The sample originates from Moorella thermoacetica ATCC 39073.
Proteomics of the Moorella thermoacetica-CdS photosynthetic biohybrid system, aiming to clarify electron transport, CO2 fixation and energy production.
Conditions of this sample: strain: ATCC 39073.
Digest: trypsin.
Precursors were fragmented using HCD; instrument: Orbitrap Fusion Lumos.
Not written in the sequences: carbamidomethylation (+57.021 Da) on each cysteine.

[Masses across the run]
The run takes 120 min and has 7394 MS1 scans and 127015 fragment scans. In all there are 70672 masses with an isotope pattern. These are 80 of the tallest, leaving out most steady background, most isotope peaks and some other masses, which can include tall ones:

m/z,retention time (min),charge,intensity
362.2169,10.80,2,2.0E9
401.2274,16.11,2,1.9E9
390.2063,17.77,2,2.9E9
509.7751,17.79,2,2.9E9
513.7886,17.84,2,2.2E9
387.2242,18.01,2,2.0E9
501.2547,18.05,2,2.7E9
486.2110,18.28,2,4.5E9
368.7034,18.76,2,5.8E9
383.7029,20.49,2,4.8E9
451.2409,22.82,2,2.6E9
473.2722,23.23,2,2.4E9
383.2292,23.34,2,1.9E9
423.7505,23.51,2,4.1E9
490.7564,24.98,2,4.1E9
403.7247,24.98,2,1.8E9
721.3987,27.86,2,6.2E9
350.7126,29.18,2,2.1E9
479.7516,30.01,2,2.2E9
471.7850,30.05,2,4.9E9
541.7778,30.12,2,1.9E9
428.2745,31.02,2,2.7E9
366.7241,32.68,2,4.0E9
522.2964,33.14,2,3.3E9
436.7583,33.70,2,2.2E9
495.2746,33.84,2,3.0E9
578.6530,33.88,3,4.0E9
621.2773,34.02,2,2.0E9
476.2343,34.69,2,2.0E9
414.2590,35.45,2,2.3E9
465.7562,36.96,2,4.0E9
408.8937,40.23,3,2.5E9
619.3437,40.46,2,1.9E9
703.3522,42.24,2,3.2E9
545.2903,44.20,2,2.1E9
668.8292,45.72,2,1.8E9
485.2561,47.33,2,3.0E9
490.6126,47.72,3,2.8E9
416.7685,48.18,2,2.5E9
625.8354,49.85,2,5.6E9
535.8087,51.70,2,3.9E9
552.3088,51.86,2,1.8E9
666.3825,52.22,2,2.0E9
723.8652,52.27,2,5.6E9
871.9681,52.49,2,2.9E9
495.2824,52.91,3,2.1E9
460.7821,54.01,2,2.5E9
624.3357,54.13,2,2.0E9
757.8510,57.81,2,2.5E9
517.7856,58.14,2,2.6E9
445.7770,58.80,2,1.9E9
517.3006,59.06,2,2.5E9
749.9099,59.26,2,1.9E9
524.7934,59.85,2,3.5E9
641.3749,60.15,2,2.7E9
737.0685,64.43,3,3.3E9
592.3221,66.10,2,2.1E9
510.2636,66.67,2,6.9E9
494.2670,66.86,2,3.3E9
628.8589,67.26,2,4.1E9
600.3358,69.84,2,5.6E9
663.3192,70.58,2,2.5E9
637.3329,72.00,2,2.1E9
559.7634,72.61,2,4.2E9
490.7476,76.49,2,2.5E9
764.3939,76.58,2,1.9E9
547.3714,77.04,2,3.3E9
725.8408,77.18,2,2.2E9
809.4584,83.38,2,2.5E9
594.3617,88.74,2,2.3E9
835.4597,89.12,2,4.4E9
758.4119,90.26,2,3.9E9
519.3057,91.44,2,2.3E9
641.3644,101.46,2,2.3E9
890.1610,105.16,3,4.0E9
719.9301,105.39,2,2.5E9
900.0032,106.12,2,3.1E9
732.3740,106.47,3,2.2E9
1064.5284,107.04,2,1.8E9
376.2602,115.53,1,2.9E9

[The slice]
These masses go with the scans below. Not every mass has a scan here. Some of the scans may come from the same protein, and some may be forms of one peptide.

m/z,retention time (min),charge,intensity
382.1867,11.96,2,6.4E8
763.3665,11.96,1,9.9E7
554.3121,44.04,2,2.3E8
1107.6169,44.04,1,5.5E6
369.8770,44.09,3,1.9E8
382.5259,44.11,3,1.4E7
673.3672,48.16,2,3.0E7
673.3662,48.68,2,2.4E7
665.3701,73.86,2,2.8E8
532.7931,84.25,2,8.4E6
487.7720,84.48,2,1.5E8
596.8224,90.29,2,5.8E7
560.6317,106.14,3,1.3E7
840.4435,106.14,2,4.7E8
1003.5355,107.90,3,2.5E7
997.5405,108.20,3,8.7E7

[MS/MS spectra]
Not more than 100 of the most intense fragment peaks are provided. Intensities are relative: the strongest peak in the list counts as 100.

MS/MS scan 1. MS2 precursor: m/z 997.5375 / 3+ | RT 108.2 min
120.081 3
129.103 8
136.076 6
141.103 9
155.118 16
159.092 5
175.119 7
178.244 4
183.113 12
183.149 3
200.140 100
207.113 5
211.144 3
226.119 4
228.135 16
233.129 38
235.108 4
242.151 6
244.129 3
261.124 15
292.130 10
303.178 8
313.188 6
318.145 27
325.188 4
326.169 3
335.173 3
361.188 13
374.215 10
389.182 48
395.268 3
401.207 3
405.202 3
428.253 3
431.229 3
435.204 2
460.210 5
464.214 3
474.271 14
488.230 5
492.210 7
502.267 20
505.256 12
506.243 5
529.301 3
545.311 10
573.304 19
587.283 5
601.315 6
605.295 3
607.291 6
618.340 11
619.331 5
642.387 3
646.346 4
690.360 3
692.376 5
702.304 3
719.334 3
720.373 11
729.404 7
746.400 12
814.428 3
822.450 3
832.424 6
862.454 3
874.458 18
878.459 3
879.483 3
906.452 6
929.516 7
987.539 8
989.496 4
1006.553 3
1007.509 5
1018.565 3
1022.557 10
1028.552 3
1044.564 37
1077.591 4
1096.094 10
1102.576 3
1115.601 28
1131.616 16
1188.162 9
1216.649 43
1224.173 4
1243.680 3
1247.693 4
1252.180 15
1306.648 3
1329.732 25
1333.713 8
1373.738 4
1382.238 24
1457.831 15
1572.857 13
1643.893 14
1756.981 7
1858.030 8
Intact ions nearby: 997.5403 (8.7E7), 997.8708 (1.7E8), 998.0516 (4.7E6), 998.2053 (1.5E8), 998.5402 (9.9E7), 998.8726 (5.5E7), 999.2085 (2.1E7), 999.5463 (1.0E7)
Hits:
1) NIPYGAIAFWTLADKLTAGLQQLMAGAR, probability 99%
Protein: Glutamate synthase (NADPH) GltB2 subunit (Moth_1179, Q2RJ96)
Ions assigned:
175.12 y(1)
303.18 y(3)
374.22 y(4)
505.26 y(5)
618.34 y(6)
746.40 y(7)
874.46 y(8)
987.54 y(9)
1044.56 y(10)
1115.60 y(11)
1216.65 y(12)
1329.73 y(13)
1457.83 y(14)
1572.86 y(15)
1643.89 y(16)
822.45 y(16)(2+)
1756.98 y(17)
1858.03 y(18)
929.52 y(18)(2+)
1022.56 y(19)(2+)
1096.09 y(20)(2+)
1131.62 y(21)(2+)
1188.16 y(22)(2+)
1252.18 y(24)(2+)
1333.71 y(25)(2+)
1382.24 y(26)(2+)
228.14 b(2)
325.19 b(3)
1243.68 b(23)(2+)
488.23 y(5)-17
601.32 y(6)-17
200.14 a(2)
183.15 internal IP-28
211.14 internal IP
233.13 internal PY-28
242.15 internal LQ
244.13 internal DK
261.12 internal PY
292.13 internal YGA
313.19 internal GAIA
318.15 internal PYG
389.18 internal PYGA
428.25 internal LADK
431.23 internal IPYG
435.20 internal FWT
502.27 internal PYGAI
506.24 internal AFWT
573.30 internal PYGAIA
120.08 immonium F
136.08 immonium Y
159.09 immonium W

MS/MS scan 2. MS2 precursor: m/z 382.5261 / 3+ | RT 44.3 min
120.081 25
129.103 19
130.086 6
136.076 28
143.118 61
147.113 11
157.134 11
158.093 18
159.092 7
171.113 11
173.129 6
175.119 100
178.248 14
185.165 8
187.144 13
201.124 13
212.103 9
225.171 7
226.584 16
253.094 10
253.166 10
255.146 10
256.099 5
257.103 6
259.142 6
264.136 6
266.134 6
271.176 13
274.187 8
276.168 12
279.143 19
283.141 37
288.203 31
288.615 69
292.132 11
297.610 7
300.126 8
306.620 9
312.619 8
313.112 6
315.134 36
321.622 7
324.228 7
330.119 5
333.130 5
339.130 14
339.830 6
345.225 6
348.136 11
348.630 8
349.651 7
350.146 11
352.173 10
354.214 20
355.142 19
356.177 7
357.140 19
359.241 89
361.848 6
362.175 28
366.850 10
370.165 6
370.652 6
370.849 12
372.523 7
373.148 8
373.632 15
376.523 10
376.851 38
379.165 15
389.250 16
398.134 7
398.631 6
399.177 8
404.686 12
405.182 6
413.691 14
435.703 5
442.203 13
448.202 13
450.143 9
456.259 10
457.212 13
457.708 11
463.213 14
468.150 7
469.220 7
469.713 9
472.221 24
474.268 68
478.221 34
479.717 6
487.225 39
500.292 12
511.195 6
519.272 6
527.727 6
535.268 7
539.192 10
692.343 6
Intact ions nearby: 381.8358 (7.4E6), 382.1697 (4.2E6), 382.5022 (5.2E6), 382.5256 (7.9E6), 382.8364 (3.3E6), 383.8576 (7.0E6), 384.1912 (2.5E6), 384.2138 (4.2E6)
Hits:
1) KFSLDQITR and a calcium ion in place of two protons (+37.947 Da), position not fixed by the fragments, probability 90%
Protein: Glutamate synthase (NADPH) GltB2 subunit (Moth_1179, Q2RJ96)
Ions assigned:
175.12 y(1)
389.25 y(3)
339.83 y(8)(3+)
276.17 b(2)
315.13 b(5)(2+)
379.17 b(6)(2+)
435.70 b(7)(2+)
158.09 y(1)-17
500.29 y(4)-17
259.14 b(2)-17
306.62 b(5)-17(2+)
370.17 b(6)-18(2+)
370.65 b(6)-17(2+)
376.52 precursor-18(3+)
376.85 precursor-17(3+)
120.08 immonium F

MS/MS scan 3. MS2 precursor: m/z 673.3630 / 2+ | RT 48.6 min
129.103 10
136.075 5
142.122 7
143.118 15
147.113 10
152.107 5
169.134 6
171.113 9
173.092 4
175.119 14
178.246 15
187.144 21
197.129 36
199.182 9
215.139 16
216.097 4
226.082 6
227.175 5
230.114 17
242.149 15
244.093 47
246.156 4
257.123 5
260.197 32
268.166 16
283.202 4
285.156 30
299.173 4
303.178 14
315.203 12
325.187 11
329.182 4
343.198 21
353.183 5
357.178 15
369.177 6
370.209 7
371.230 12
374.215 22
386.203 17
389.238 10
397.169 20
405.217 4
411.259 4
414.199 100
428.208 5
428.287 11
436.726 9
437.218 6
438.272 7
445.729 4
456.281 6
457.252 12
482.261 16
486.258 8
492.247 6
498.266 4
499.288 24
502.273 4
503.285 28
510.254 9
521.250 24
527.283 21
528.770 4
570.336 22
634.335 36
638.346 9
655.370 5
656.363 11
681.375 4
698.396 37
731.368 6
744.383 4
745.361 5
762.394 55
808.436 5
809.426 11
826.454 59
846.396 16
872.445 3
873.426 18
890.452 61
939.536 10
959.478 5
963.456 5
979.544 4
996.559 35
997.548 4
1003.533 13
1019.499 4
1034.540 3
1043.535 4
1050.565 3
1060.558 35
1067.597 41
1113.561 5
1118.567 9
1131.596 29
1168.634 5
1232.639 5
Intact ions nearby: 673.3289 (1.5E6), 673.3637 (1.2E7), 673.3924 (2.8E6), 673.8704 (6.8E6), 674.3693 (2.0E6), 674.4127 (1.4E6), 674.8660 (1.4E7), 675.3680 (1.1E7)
Compared with scan 1, this peptide measures about 1644.88 Da lighter. Recurring here: that scan's y(1), y(3) and y(4).
Hits:
1) LTAGLQQLM(ox)AGAR, probability 90%
Protein: Glutamate synthase (NADPH) GltB2 subunit (Moth_1179, Q2RJ96)
Ions assigned:
175.12 y(1)
246.16 y(2)
303.18 y(3)
374.22 y(4)
521.25 y(5)
634.34 y(6)
762.39 y(7)
890.45 y(8)
445.73 y(8)(2+)
1003.53 y(9)
502.27 y(9)(2+)
1060.56 y(10)
1131.60 y(11)
1232.64 y(12)
215.14 b(2)
343.20 b(4)
456.28 b(5)
457.25 y(5)-64
570.34 y(6)-64
698.40 y(7)-64
745.36 y(7)-17
826.45 y(8)-64
873.43 y(8)-17
437.22 y(8)-17(2+)
939.54 y(9)-64
996.56 y(10)-64
1067.60 y(11)-64
197.13 b(2)-18
268.17 b(3)-18
325.19 b(4)-18
438.27 b(5)-18
187.14 a(2)
315.20 a(4)
428.29 a(5)
230.11 internal TAG
242.15 internal AGL
299.17 internal GLQ
370.21 internal LQQ

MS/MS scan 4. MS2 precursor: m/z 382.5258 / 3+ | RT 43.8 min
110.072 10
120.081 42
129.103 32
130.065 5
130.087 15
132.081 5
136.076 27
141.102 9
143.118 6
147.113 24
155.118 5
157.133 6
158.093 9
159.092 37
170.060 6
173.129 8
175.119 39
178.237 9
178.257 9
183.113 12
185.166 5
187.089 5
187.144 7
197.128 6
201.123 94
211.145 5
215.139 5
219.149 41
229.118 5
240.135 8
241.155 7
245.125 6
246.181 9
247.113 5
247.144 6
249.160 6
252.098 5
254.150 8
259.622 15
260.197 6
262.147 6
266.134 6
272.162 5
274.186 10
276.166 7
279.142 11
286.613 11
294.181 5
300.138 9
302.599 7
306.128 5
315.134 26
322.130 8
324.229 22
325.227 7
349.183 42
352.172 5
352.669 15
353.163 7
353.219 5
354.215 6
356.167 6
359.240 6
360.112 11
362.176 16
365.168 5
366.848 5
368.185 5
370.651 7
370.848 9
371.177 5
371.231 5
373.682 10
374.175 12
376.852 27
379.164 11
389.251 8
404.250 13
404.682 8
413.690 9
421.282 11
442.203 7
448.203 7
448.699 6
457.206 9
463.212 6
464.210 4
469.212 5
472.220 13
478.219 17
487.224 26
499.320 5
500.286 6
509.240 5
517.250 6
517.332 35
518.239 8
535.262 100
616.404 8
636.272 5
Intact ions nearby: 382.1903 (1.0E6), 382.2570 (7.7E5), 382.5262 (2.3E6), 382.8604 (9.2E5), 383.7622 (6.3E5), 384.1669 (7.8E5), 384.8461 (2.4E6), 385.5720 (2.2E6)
Hits:
1) KFSLDQITR + a calcium ion in place of two protons (+37.947 Da) (site open), probability 45%
Protein: Glutamate synthase (NADPH) GltB2 subunit (Moth_1179, Q2RJ96), if the peptide is right
Ions assigned:
175.12 y(1)
389.25 y(3)
509.24 y(8)(2+)
315.13 b(5)(2+)
379.16 b(6)(2+)
158.09 y(1)-17
500.29 y(4)-17
306.13 b(5)-18(2+)
370.65 b(6)-17(2+)
376.85 precursor-17(3+)
120.08 immonium F

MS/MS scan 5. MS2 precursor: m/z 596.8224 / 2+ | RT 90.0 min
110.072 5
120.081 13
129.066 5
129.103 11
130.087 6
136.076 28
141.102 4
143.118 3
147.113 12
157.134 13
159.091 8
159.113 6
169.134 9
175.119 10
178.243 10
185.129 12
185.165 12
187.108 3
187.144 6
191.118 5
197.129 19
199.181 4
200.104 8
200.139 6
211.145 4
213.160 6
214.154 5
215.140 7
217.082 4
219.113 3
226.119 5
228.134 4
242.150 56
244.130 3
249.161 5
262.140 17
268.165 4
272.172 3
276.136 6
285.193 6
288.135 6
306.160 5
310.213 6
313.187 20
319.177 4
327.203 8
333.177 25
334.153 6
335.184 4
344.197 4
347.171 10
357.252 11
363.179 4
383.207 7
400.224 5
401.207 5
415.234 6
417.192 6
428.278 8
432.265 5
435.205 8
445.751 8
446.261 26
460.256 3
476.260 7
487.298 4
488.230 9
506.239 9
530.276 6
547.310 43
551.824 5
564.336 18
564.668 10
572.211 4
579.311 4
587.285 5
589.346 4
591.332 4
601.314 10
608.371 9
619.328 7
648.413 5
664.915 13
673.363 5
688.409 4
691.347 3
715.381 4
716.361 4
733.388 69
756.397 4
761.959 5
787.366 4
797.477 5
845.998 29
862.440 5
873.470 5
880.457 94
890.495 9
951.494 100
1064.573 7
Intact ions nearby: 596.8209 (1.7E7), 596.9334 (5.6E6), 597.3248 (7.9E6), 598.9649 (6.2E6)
Hits:
1) GAIAFWTLADK, probability 99%
Protein: Glutamate synthase (NADPH) GltB2 subunit (Moth_1179, Q2RJ96)
Ions assigned:
147.11 y(1)
262.14 y(2)
333.18 y(3)
446.26 y(4)
547.31 y(5)
733.39 y(6)
880.46 y(7)
951.49 y(8)
1064.57 y(9)
129.07 b(2)
242.15 b(3)
313.19 b(4)
460.26 b(5)
129.10 y(1)-18
130.09 y(1)-17
244.13 y(2)-18
715.38 y(6)-18
716.36 y(6)-17
862.44 y(7)-18
214.15 a(3)
285.19 a(4)
157.13 internal AI-28
185.13 internal AI
187.14 internal TL-28
191.12 internal AF-28
197.13 internal TL-18
215.14 internal TL
219.11 internal AF
288.14 internal WT
306.16 internal FW-28
334.15 internal FW
417.19 internal FWT-18
435.21 internal FWT
506.24 internal AFWT
120.08 immonium F
159.09 immonium W

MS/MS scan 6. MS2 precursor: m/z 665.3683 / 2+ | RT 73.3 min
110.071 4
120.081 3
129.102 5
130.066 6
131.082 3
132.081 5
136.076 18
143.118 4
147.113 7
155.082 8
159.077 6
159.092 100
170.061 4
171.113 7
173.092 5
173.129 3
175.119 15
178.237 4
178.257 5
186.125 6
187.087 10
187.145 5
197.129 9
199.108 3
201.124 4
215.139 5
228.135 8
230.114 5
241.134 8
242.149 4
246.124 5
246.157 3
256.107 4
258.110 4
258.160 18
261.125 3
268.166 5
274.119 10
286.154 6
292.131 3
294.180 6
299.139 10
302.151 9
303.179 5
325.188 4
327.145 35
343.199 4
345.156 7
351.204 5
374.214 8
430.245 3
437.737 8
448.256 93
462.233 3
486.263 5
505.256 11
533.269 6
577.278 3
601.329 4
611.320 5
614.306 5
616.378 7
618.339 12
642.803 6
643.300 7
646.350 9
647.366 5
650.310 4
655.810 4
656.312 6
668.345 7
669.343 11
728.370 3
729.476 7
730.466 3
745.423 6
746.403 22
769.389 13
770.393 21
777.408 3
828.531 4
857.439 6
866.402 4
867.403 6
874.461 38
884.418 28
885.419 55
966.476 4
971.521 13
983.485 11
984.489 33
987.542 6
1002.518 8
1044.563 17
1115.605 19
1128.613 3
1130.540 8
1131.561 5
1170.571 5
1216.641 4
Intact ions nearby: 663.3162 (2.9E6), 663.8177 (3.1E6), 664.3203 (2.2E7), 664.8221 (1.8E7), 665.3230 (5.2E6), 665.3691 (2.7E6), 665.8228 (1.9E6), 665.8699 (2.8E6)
Relative to scan 3, the neutral mass is about 15.99 Da lighter. Shared peaks include that scan's b(2), b(4), y(1), y(2), y(3) and y(4). Shifted by that mass, divided by the ion's charge: that scan's y(5) to 505.26, y(6) to 618.34, y(7) to 746.40, y(8) to 874.46, y(8)(2+) to 437.74.
Hits:
1) LTAGLQQLMAGAR, probability 99%
Protein: Glutamate synthase (NADPH) GltB2 subunit (Moth_1179, Q2RJ96)
Ions assigned:
175.12 y(1)
246.16 y(2)
303.18 y(3)
374.21 y(4)
505.26 y(5)
618.34 y(6)
746.40 y(7)
874.46 y(8)
437.74 y(8)(2+)
987.54 y(9)
1044.56 y(10)
1115.61 y(11)
1216.64 y(12)
215.14 b(2)
343.20 b(4)
286.15 y(3)-17
857.44 y(8)-17
197.13 b(2)-18
268.17 b(3)-18
325.19 b(4)-18
187.15 a(2)
230.11 internal TAG
242.15 internal AGL

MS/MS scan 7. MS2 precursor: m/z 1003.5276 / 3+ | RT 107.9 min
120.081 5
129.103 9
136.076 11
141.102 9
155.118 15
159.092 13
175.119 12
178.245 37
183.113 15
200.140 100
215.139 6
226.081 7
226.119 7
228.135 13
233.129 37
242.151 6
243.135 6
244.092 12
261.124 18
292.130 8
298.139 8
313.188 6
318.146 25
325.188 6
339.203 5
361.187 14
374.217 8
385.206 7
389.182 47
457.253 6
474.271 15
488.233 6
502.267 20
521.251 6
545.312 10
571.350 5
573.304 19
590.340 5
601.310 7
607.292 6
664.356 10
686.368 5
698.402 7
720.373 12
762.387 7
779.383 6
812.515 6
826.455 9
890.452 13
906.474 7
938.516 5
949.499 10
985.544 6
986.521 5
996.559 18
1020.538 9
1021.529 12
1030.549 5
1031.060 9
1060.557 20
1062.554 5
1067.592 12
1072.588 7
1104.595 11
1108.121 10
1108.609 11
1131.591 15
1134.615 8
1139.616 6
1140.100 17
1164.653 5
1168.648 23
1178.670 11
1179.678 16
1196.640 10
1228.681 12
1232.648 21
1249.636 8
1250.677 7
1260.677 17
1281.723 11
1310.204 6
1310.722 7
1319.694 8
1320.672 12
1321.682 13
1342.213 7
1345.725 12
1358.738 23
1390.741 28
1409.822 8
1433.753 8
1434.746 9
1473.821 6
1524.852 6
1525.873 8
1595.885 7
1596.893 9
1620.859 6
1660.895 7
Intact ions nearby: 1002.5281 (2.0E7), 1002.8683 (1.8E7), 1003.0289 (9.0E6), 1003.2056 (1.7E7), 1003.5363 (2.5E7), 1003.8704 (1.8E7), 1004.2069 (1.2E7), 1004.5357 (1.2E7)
Hits:
1) NIPYGAIAFWTLADKLTAGLQQLM(ox)AGAR with an M+2 precursor, probability 85%
Protein: Glutamate synthase (NADPH) GltB2 subunit (Moth_1179, Q2RJ96)
Ions assigned:
175.12 y(1)
374.22 y(4)
521.25 y(5)
261.12 y(5)(2+)
762.39 y(7)
890.45 y(8)
502.27 y(9)(2+)
1060.56 y(10)
1131.59 y(11)
1232.65 y(12)
1345.73 y(13)
1473.82 y(14)
1030.55 y(19)(2+)
1139.62 y(21)(2+)
228.14 b(2)
325.19 b(3)
938.52 b(17)(2+)
457.25 y(5)-64
826.46 y(8)-64
986.52 y(9)-17
996.56 y(10)-64
1067.59 y(11)-64
1168.65 y(12)-64
1281.72 y(13)-64
664.36 y(13)-18(2+)
1409.82 y(14)-64
1524.85 y(15)-64
1595.89 y(16)-64
1021.53 y(19)-18(2+)
200.14 a(2)
242.15 internal GAI
292.13 internal YGA
313.19 internal GAIA
318.15 internal PYG
389.18 internal PYGA
573.30 internal PYGAIA
120.08 immonium F
136.08 immonium Y
159.09 immonium W
1031.06 y(19)(2+) iso1
1596.89 y(16)-64 iso1

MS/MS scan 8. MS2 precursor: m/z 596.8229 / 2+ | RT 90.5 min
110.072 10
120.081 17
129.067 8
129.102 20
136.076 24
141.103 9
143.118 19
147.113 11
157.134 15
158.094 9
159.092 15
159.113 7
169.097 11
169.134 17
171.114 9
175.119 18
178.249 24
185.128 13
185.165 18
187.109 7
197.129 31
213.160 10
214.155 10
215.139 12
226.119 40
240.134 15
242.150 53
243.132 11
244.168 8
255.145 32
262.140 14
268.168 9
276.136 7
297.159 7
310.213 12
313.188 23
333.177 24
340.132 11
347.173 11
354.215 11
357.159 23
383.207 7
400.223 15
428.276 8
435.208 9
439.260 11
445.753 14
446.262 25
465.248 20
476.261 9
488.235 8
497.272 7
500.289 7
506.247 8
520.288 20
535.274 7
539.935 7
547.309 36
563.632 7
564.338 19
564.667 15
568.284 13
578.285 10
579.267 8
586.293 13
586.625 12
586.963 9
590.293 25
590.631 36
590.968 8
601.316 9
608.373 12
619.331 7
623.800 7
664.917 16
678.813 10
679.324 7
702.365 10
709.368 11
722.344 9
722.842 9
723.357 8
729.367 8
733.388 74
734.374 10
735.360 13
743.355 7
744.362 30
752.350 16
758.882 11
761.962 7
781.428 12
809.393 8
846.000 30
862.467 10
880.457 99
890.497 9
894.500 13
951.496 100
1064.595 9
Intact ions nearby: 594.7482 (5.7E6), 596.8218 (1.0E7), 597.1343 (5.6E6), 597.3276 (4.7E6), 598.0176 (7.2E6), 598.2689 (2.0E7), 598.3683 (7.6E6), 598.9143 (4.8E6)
The same precursor as scan 5 and at about the same time. Recurring here: scan 5's y(1), y(2), y(3), y(4), y(5), y(6), y(7) and y(8).
Hits:
1) GAIAFWTLADK, probability 99%
Protein: Glutamate synthase (NADPH) GltB2 subunit (Moth_1179, Q2RJ96)
Ions assigned:
147.11 y(1)
262.14 y(2)
333.18 y(3)
446.26 y(4)
547.31 y(5)
733.39 y(6)
880.46 y(7)
951.50 y(8)
129.07 b(2)
242.15 b(3)
313.19 b(4)
129.10 y(1)-18
729.37 b(7)-18
214.16 a(3)
120.08 immonium F
159.09 immonium W

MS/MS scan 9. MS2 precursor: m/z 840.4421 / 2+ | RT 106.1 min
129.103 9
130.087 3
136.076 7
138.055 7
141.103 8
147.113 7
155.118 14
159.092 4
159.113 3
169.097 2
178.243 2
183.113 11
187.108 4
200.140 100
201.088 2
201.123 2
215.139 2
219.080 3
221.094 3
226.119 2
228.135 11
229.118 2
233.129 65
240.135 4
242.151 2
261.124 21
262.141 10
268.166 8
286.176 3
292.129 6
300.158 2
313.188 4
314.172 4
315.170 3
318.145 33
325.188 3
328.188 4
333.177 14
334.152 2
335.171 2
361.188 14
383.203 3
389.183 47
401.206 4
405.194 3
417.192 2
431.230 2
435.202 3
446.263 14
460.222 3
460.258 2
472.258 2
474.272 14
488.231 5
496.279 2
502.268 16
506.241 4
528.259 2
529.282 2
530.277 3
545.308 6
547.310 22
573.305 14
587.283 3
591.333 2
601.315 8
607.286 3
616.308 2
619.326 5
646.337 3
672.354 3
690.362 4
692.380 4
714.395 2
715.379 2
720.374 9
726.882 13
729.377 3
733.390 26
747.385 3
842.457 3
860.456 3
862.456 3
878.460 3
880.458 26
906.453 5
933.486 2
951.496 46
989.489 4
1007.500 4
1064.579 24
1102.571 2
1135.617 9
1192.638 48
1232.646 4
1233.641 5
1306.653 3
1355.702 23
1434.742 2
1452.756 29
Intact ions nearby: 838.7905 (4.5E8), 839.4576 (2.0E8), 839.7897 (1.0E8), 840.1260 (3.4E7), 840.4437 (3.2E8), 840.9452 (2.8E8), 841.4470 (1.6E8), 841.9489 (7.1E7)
Compared with scan 8, the neutral mass is about 487.24 Da heavier. Recurring here: that scan's y(1), y(2), y(3), y(4), y(5), y(6), y(7) and y(8). Moved by the same mass: scan 8's b(2) to 616.31 (b(6) here).
Hits:
1) NIPYGAIAFWTLADK, probability 99%
Protein: Glutamate synthase (NADPH) GltB2 subunit (Moth_1179, Q2RJ96)
Ions assigned:
147.11 y(1)
262.14 y(2)
333.18 y(3)
446.26 y(4)
547.31 y(5)
733.39 y(6)
880.46 y(7)
951.50 y(8)
1064.58 y(9)
1135.62 y(10)
1192.64 y(11)
1355.70 y(12)
1452.76 y(13)
726.88 y(13)(2+)
228.14 b(2)
325.19 b(3)
616.31 b(6)
129.10 y(1)-18
130.09 y(1)-17
315.17 y(3)-18
715.38 y(6)-18
862.46 y(7)-18
933.49 y(8)-18
1434.74 y(13)-18
200.14 a(2)
215.14 internal TL
221.09 internal YG
233.13 internal PY-28
242.15 internal GAI
261.12 internal PY
268.17 internal TLA-18
286.18 internal TLA
292.13 internal YGA
300.16 internal LAD
313.19 internal GAIA
318.15 internal PYG
389.18 internal PYGA
401.21 internal TLAD
405.19 internal AFW
417.19 internal FWT-18
431.23 internal IPYG
435.20 internal FWT
472.26 internal WTLA
502.27 internal PYGAI
506.24 internal AFWT
573.31 internal PYGAIA
136.08 immonium Y
159.09 immonium W

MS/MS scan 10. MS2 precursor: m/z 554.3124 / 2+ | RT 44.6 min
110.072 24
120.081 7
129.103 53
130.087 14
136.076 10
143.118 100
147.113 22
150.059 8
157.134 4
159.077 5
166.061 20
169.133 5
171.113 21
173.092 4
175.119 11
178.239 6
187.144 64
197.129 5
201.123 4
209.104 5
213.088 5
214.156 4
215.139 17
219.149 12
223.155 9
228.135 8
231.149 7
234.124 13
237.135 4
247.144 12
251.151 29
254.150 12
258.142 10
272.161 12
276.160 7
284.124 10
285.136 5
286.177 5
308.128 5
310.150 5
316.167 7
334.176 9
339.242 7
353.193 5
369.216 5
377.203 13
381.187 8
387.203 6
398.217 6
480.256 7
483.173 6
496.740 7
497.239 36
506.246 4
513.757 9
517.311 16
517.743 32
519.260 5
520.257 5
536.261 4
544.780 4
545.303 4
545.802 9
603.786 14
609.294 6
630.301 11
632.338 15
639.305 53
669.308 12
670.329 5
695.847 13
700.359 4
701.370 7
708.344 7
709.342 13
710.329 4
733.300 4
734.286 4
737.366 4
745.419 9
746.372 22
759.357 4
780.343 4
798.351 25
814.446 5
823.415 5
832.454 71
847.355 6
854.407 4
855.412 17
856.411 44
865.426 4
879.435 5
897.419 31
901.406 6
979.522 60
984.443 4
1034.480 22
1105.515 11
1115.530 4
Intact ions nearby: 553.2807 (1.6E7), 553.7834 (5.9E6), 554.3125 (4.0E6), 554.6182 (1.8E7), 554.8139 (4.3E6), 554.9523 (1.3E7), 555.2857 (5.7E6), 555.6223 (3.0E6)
Hits:
1) KFSLDQITR, probability 99%
Protein: Glutamate synthase (NADPH) GltB2 subunit (Moth_1179, Q2RJ96)
Ions assigned:
175.12 y(1)
517.31 y(4)
632.34 y(5)
745.42 y(6)
979.52 y(8)
832.45 b(7)
701.37 b(6)-18
814.45 b(7)-18
545.30 precursor-18(2+)
545.80 precursor-17(2+)
120.08 immonium F
Further peaks fit a co-eluting peptide: GITIATAHVEYETEK, 3+, precursor 554.62. Ions: y(1) 147.11, b(2) 171.11, b(3) 272.16, y(3) 377.20, y(4) 506.25, y(5) 669.31, y(6) 798.35, y(7) 897.42, y(8) 1034.48, y(9) 1105.52

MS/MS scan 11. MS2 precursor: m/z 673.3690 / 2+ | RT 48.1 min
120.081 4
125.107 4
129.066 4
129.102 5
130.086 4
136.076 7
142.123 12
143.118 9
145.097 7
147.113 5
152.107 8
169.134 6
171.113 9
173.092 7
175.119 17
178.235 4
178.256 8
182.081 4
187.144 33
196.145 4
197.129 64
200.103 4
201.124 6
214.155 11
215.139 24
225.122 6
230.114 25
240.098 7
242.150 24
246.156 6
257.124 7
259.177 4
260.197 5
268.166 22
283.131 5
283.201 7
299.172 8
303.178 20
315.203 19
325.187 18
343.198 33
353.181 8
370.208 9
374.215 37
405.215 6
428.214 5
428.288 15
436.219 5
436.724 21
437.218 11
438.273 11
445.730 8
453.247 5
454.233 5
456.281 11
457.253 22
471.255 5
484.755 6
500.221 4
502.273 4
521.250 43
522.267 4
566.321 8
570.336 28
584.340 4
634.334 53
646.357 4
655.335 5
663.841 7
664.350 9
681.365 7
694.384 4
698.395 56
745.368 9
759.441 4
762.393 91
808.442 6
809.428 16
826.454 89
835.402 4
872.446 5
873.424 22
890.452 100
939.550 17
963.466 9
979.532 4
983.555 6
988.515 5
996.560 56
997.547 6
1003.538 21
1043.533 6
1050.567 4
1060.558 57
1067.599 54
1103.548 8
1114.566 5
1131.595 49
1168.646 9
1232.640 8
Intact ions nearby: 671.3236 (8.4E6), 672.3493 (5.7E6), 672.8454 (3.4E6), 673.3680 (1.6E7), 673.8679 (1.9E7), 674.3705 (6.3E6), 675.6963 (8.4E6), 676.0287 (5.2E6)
Same precursor as scan 3 and at about the same time. Shared peaks include that scan's y(7), y(8), y(8)(2+), y(9), y(9)(2+), y(10), y(11) and y(12).
Hits:
1) LTAGLQQLM(ox)AGAR, probability 99%
Protein: Glutamate synthase (NADPH) GltB2 subunit (Moth_1179, Q2RJ96)
Ions assigned:
175.12 y(1)
246.16 y(2)
303.18 y(3)
374.22 y(4)
521.25 y(5)
634.33 y(6)
762.39 y(7)
890.45 y(8)
445.73 y(8)(2+)
1003.54 y(9)
502.27 y(9)(2+)
1060.56 y(10)
1131.60 y(11)
1232.64 y(12)
215.14 b(2)
343.20 b(4)
456.28 b(5)
584.34 b(6)
457.25 y(5)-64
570.34 y(6)-64
698.40 y(7)-64
745.37 y(7)-17
826.45 y(8)-64
873.42 y(8)-17
437.22 y(8)-17(2+)
996.56 y(10)-64
1043.53 y(10)-17
522.27 y(10)-17(2+)
1067.60 y(11)-64
1114.57 y(11)-17
1168.65 y(12)-64
197.13 b(2)-18
268.17 b(3)-18
325.19 b(4)-18
438.27 b(5)-18
694.38 b(7)-18
187.14 a(2)
315.20 a(4)
428.29 a(5)
129.07 internal AG
143.12 internal GL-28
145.10 internal TA-28
171.11 internal GL
173.09 internal TA
200.10 internal AGA
214.16 internal LQ-28
230.11 internal TAG
242.15 internal LQ
257.12 internal QQ
299.17 internal GLQ
370.21 internal LQQ

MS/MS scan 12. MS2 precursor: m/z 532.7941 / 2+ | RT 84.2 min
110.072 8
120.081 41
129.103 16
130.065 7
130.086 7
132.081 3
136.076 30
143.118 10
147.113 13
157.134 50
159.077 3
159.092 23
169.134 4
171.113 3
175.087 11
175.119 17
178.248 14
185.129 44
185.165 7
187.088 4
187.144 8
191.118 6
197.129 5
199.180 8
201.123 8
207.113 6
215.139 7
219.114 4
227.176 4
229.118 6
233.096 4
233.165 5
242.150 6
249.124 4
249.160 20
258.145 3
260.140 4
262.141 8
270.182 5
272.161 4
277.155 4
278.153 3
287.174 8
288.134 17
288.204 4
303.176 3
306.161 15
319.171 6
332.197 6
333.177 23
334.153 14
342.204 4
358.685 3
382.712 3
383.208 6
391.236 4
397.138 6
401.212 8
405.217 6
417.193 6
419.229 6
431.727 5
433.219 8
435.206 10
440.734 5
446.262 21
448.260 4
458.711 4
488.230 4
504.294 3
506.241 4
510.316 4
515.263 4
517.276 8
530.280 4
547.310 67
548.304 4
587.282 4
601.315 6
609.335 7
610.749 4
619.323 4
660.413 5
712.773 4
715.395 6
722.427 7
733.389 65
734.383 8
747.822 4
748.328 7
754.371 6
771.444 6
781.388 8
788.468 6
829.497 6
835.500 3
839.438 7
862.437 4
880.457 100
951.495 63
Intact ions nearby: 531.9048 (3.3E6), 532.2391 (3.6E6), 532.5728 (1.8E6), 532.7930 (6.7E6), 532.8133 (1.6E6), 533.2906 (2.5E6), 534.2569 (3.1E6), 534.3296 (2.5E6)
Relative to scan 5, the neutral mass is about 128.06 Da lighter. The peaks in common include that scan's y(1), y(2), y(3), y(4), y(5), y(6), y(7) and y(8). Moved by the same mass: that scan's b(4) to 185.13 (b(2) here), b(5) to 332.20 (b(3) here).
Hits:
1) IAFWTLADK, probability 99%
Protein: Glutamate synthase (NADPH) GltB2 subunit (Moth_1179, Q2RJ96)
Ions assigned:
147.11 y(1)
262.14 y(2)
333.18 y(3)
446.26 y(4)
547.31 y(5)
733.39 y(6)
880.46 y(7)
440.73 y(7)(2+)
951.50 y(8)
185.13 b(2)
332.20 b(3)
619.32 b(5)
129.10 y(1)-18
130.09 y(1)-17
530.28 y(5)-17
358.69 y(6)-17(2+)
431.73 y(7)-18(2+)
601.32 b(5)-18
157.13 a(2)
187.14 internal TL-28
191.12 internal AF-28
197.13 internal TL-18
215.14 internal TL
219.11 internal AF
260.14 internal WT-28
288.13 internal WT
306.16 internal FW-28
334.15 internal FW
417.19 internal FWT-18
435.21 internal FWT
506.24 internal AFWT
120.08 immonium F
159.09 immonium W

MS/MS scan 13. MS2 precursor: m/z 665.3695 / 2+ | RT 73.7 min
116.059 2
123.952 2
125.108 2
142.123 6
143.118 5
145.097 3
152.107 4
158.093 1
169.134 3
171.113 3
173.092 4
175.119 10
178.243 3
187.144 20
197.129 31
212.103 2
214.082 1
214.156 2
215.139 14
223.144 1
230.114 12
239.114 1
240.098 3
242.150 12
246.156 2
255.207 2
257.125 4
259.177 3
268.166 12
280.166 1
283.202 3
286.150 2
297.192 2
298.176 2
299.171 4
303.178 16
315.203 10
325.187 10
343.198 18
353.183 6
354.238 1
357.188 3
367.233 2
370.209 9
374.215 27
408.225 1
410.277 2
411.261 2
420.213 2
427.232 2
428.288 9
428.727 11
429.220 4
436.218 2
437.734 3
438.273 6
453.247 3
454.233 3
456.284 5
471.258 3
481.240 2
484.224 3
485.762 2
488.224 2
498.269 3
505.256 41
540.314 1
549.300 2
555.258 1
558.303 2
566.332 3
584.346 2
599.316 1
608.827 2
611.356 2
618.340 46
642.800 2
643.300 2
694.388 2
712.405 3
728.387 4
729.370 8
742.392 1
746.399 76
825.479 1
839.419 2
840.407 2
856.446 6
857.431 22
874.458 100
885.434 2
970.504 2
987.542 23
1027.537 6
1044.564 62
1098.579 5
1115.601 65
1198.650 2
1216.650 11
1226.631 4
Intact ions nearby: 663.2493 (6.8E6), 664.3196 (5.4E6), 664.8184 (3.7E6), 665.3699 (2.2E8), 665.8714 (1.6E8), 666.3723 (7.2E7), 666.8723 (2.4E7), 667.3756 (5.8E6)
The same precursor as scan 6 and at about the same time. The peaks in common include that scan's y(6), y(7), y(8), y(8)(2+), y(9), y(10), y(11) and y(12).
Hits:
1) LTAGLQQLMAGAR, probability 99%
Protein: Glutamate synthase (NADPH) GltB2 subunit (Moth_1179, Q2RJ96)
Ions assigned:
175.12 y(1)
246.16 y(2)
303.18 y(3)
374.22 y(4)
505.26 y(5)
618.34 y(6)
746.40 y(7)
874.46 y(8)
437.73 y(8)(2+)
987.54 y(9)
1044.56 y(10)
1115.60 y(11)
558.30 y(11)(2+)
1216.65 y(12)
608.83 y(12)(2+)
215.14 b(2)
343.20 b(4)
456.28 b(5)
584.35 b(6)
712.41 b(7)
825.48 b(8)
158.09 y(1)-17
286.15 y(3)-17
357.19 y(4)-17
488.22 y(5)-17
729.37 y(7)-17
857.43 y(8)-17
429.22 y(8)-17(2+)
485.76 y(9)-17(2+)
1027.54 y(10)-17
1098.58 y(11)-17
197.13 b(2)-18
268.17 b(3)-18
325.19 b(4)-18
438.27 b(5)-18
566.33 b(6)-18
694.39 b(7)-18
187.14 a(2)
315.20 a(4)
428.29 a(5)
143.12 internal GL-28
145.10 internal TA-28
171.11 internal GL
173.09 internal TA
212.10 internal TAG-18
214.16 internal LQ-28
230.11 internal TAG
242.15 internal LQ
257.13 internal QQ
299.17 internal GLQ
370.21 internal LQQ
427.23 internal GLQQ

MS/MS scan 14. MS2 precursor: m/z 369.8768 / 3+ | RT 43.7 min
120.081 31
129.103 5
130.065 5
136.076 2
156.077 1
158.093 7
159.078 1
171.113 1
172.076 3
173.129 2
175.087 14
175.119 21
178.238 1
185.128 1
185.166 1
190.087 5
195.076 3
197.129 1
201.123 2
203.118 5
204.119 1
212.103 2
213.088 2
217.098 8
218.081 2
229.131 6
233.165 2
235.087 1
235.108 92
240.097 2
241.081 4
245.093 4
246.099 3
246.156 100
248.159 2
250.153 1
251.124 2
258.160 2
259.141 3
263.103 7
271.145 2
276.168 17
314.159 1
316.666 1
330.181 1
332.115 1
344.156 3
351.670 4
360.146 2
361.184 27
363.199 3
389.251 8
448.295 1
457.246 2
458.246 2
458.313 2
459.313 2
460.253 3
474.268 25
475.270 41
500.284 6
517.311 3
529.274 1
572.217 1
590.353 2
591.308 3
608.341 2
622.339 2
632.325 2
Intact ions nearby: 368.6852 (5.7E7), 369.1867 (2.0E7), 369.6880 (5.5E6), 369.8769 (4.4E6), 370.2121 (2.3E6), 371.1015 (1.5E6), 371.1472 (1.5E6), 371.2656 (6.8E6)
Hits: not identified

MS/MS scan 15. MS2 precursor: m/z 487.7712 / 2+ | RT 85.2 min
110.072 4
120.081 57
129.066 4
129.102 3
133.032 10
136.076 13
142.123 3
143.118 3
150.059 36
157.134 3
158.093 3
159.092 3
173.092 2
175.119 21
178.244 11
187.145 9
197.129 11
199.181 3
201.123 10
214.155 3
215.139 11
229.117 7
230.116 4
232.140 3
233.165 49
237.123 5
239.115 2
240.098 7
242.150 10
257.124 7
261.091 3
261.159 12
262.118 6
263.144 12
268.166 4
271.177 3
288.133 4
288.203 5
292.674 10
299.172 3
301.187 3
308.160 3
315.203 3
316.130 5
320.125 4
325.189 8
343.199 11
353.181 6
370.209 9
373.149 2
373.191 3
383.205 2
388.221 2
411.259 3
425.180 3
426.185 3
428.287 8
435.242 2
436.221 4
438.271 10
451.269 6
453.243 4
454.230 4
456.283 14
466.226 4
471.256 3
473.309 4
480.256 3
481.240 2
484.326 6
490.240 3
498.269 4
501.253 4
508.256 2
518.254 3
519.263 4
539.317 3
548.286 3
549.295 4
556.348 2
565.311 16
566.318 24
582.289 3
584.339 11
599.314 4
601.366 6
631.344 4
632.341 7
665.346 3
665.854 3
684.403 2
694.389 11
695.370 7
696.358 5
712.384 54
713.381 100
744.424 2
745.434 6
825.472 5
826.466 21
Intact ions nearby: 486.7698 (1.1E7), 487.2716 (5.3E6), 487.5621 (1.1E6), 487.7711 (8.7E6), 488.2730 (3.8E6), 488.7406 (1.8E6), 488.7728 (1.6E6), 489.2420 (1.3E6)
Against scan 6, the neutral mass is about 355.19 Da lighter. The peaks in common include scan 6's b(2) and b(4). Moved by the same mass: that scan's y(5) to 150.06 (y(1) here), y(6) to 263.14 (y(2) here), y(8) to 519.26 (y(4) here), y(9) to 632.34 (y(5) here).
Hits:
1) LTAGLQQLM, probability 99%
Protein: Glutamate synthase (NADPH) GltB2 subunit (Moth_1179, Q2RJ96)
Ions assigned:
150.06 y(1)
263.14 y(2)
519.26 y(4)
632.34 y(5)
215.14 b(2)
343.20 b(4)
456.28 b(5)
584.34 b(6)
825.47 b(8)
373.19 y(3)-18
501.25 y(4)-18
197.13 b(2)-18
268.17 b(3)-18
325.19 b(4)-18
438.27 b(5)-18
694.39 b(7)-18
695.37 b(7)-17
187.15 a(2)
315.20 a(4)
428.29 a(5)
556.35 a(6)

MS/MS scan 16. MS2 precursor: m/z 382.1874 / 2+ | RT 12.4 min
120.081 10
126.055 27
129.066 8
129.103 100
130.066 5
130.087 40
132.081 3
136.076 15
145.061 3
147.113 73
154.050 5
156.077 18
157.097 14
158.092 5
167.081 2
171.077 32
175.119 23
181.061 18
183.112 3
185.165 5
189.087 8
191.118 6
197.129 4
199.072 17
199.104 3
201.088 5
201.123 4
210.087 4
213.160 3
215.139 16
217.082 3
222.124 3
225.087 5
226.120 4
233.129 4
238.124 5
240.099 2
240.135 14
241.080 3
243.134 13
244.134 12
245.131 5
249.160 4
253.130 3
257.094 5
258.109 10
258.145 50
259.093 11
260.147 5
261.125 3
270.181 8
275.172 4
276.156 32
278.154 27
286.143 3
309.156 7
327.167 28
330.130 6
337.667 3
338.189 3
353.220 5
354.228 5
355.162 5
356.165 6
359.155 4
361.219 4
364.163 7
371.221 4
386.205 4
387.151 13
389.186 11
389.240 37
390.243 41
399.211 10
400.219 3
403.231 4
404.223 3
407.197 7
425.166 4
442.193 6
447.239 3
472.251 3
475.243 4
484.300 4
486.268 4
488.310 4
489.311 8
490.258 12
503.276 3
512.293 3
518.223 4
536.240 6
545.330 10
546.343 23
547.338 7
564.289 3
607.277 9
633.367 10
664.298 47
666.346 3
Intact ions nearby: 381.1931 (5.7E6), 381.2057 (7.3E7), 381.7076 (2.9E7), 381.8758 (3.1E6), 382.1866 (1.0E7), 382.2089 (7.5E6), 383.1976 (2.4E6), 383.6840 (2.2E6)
Hits:
1) VGAEEMK, probability 99%
Protein: Glutamate synthase (NADPH) GltB2 subunit (Moth_1179, Q2RJ96)
Ions assigned:
147.11 y(1)
278.15 y(2)
407.20 y(3)
536.24 y(4)
607.28 y(5)
664.30 y(6)
157.10 b(2)
130.09 y(1)-17
261.13 y(2)-17
389.19 y(3)-18
129.10 a(2)
240.10 internal GAE-18
258.11 internal GAE
330.13 internal AEE
387.15 internal GAEE

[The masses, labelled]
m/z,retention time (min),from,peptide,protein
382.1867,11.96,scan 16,VGAEEMK,Glutamate synthase (NADPH) GltB2 subunit (Q2RJ96)
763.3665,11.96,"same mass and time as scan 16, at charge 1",VGAEEMK,Glutamate synthase (NADPH) GltB2 subunit (Q2RJ96)
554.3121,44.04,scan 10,KFSLDQITR,Glutamate synthase (NADPH) GltB2 subunit (Q2RJ96)
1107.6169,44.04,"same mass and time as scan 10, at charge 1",KFSLDQITR,Glutamate synthase (NADPH) GltB2 subunit (Q2RJ96)
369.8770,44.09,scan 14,unlabelled,-
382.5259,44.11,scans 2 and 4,"KFSLDQITR plus a calcium ion in place of two protons (+37.947 Da), site not determined",Glutamate synthase (NADPH) GltB2 subunit (Q2RJ96)
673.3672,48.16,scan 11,LTAGLQQLM(ox)AGAR,Glutamate synthase (NADPH) GltB2 subunit (Q2RJ96)
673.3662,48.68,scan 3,LTAGLQQLM(ox)AGAR,Glutamate synthase (NADPH) GltB2 subunit (Q2RJ96)
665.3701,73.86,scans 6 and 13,LTAGLQQLMAGAR,Glutamate synthase (NADPH) GltB2 subunit (Q2RJ96)
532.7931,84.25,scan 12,IAFWTLADK,Glutamate synthase (NADPH) GltB2 subunit (Q2RJ96)
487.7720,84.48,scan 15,LTAGLQQLM,Glutamate synthase (NADPH) GltB2 subunit (Q2RJ96)
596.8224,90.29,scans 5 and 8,GAIAFWTLADK,Glutamate synthase (NADPH) GltB2 subunit (Q2RJ96)
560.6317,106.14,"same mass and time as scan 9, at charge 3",NIPYGAIAFWTLADK,Glutamate synthase (NADPH) GltB2 subunit (Q2RJ96)
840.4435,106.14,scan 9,NIPYGAIAFWTLADK,Glutamate synthase (NADPH) GltB2 subunit (Q2RJ96)
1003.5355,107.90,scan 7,NIPYGAIAFWTLADKLTAGLQQLM(ox)AGAR with an M+2 precursor,Glutamate synthase (NADPH) GltB2 subunit (Q2RJ96)
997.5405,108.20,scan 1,NIPYGAIAFWTLADKLTAGLQQLMAGAR,Glutamate synthase (NADPH) GltB2 subunit (Q2RJ96)

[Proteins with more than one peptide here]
- Scans 1, 2, 3, 5, 6, 7, 8, 9, 10, 11, 12, 13, 15 and 16: 8 peptides of Glutamate synthase (NADPH) GltB2 subunit (Moth_1179, Q2RJ96). These scans cover residues 470-513 of its 546 residues. Scan 4 may belong here too.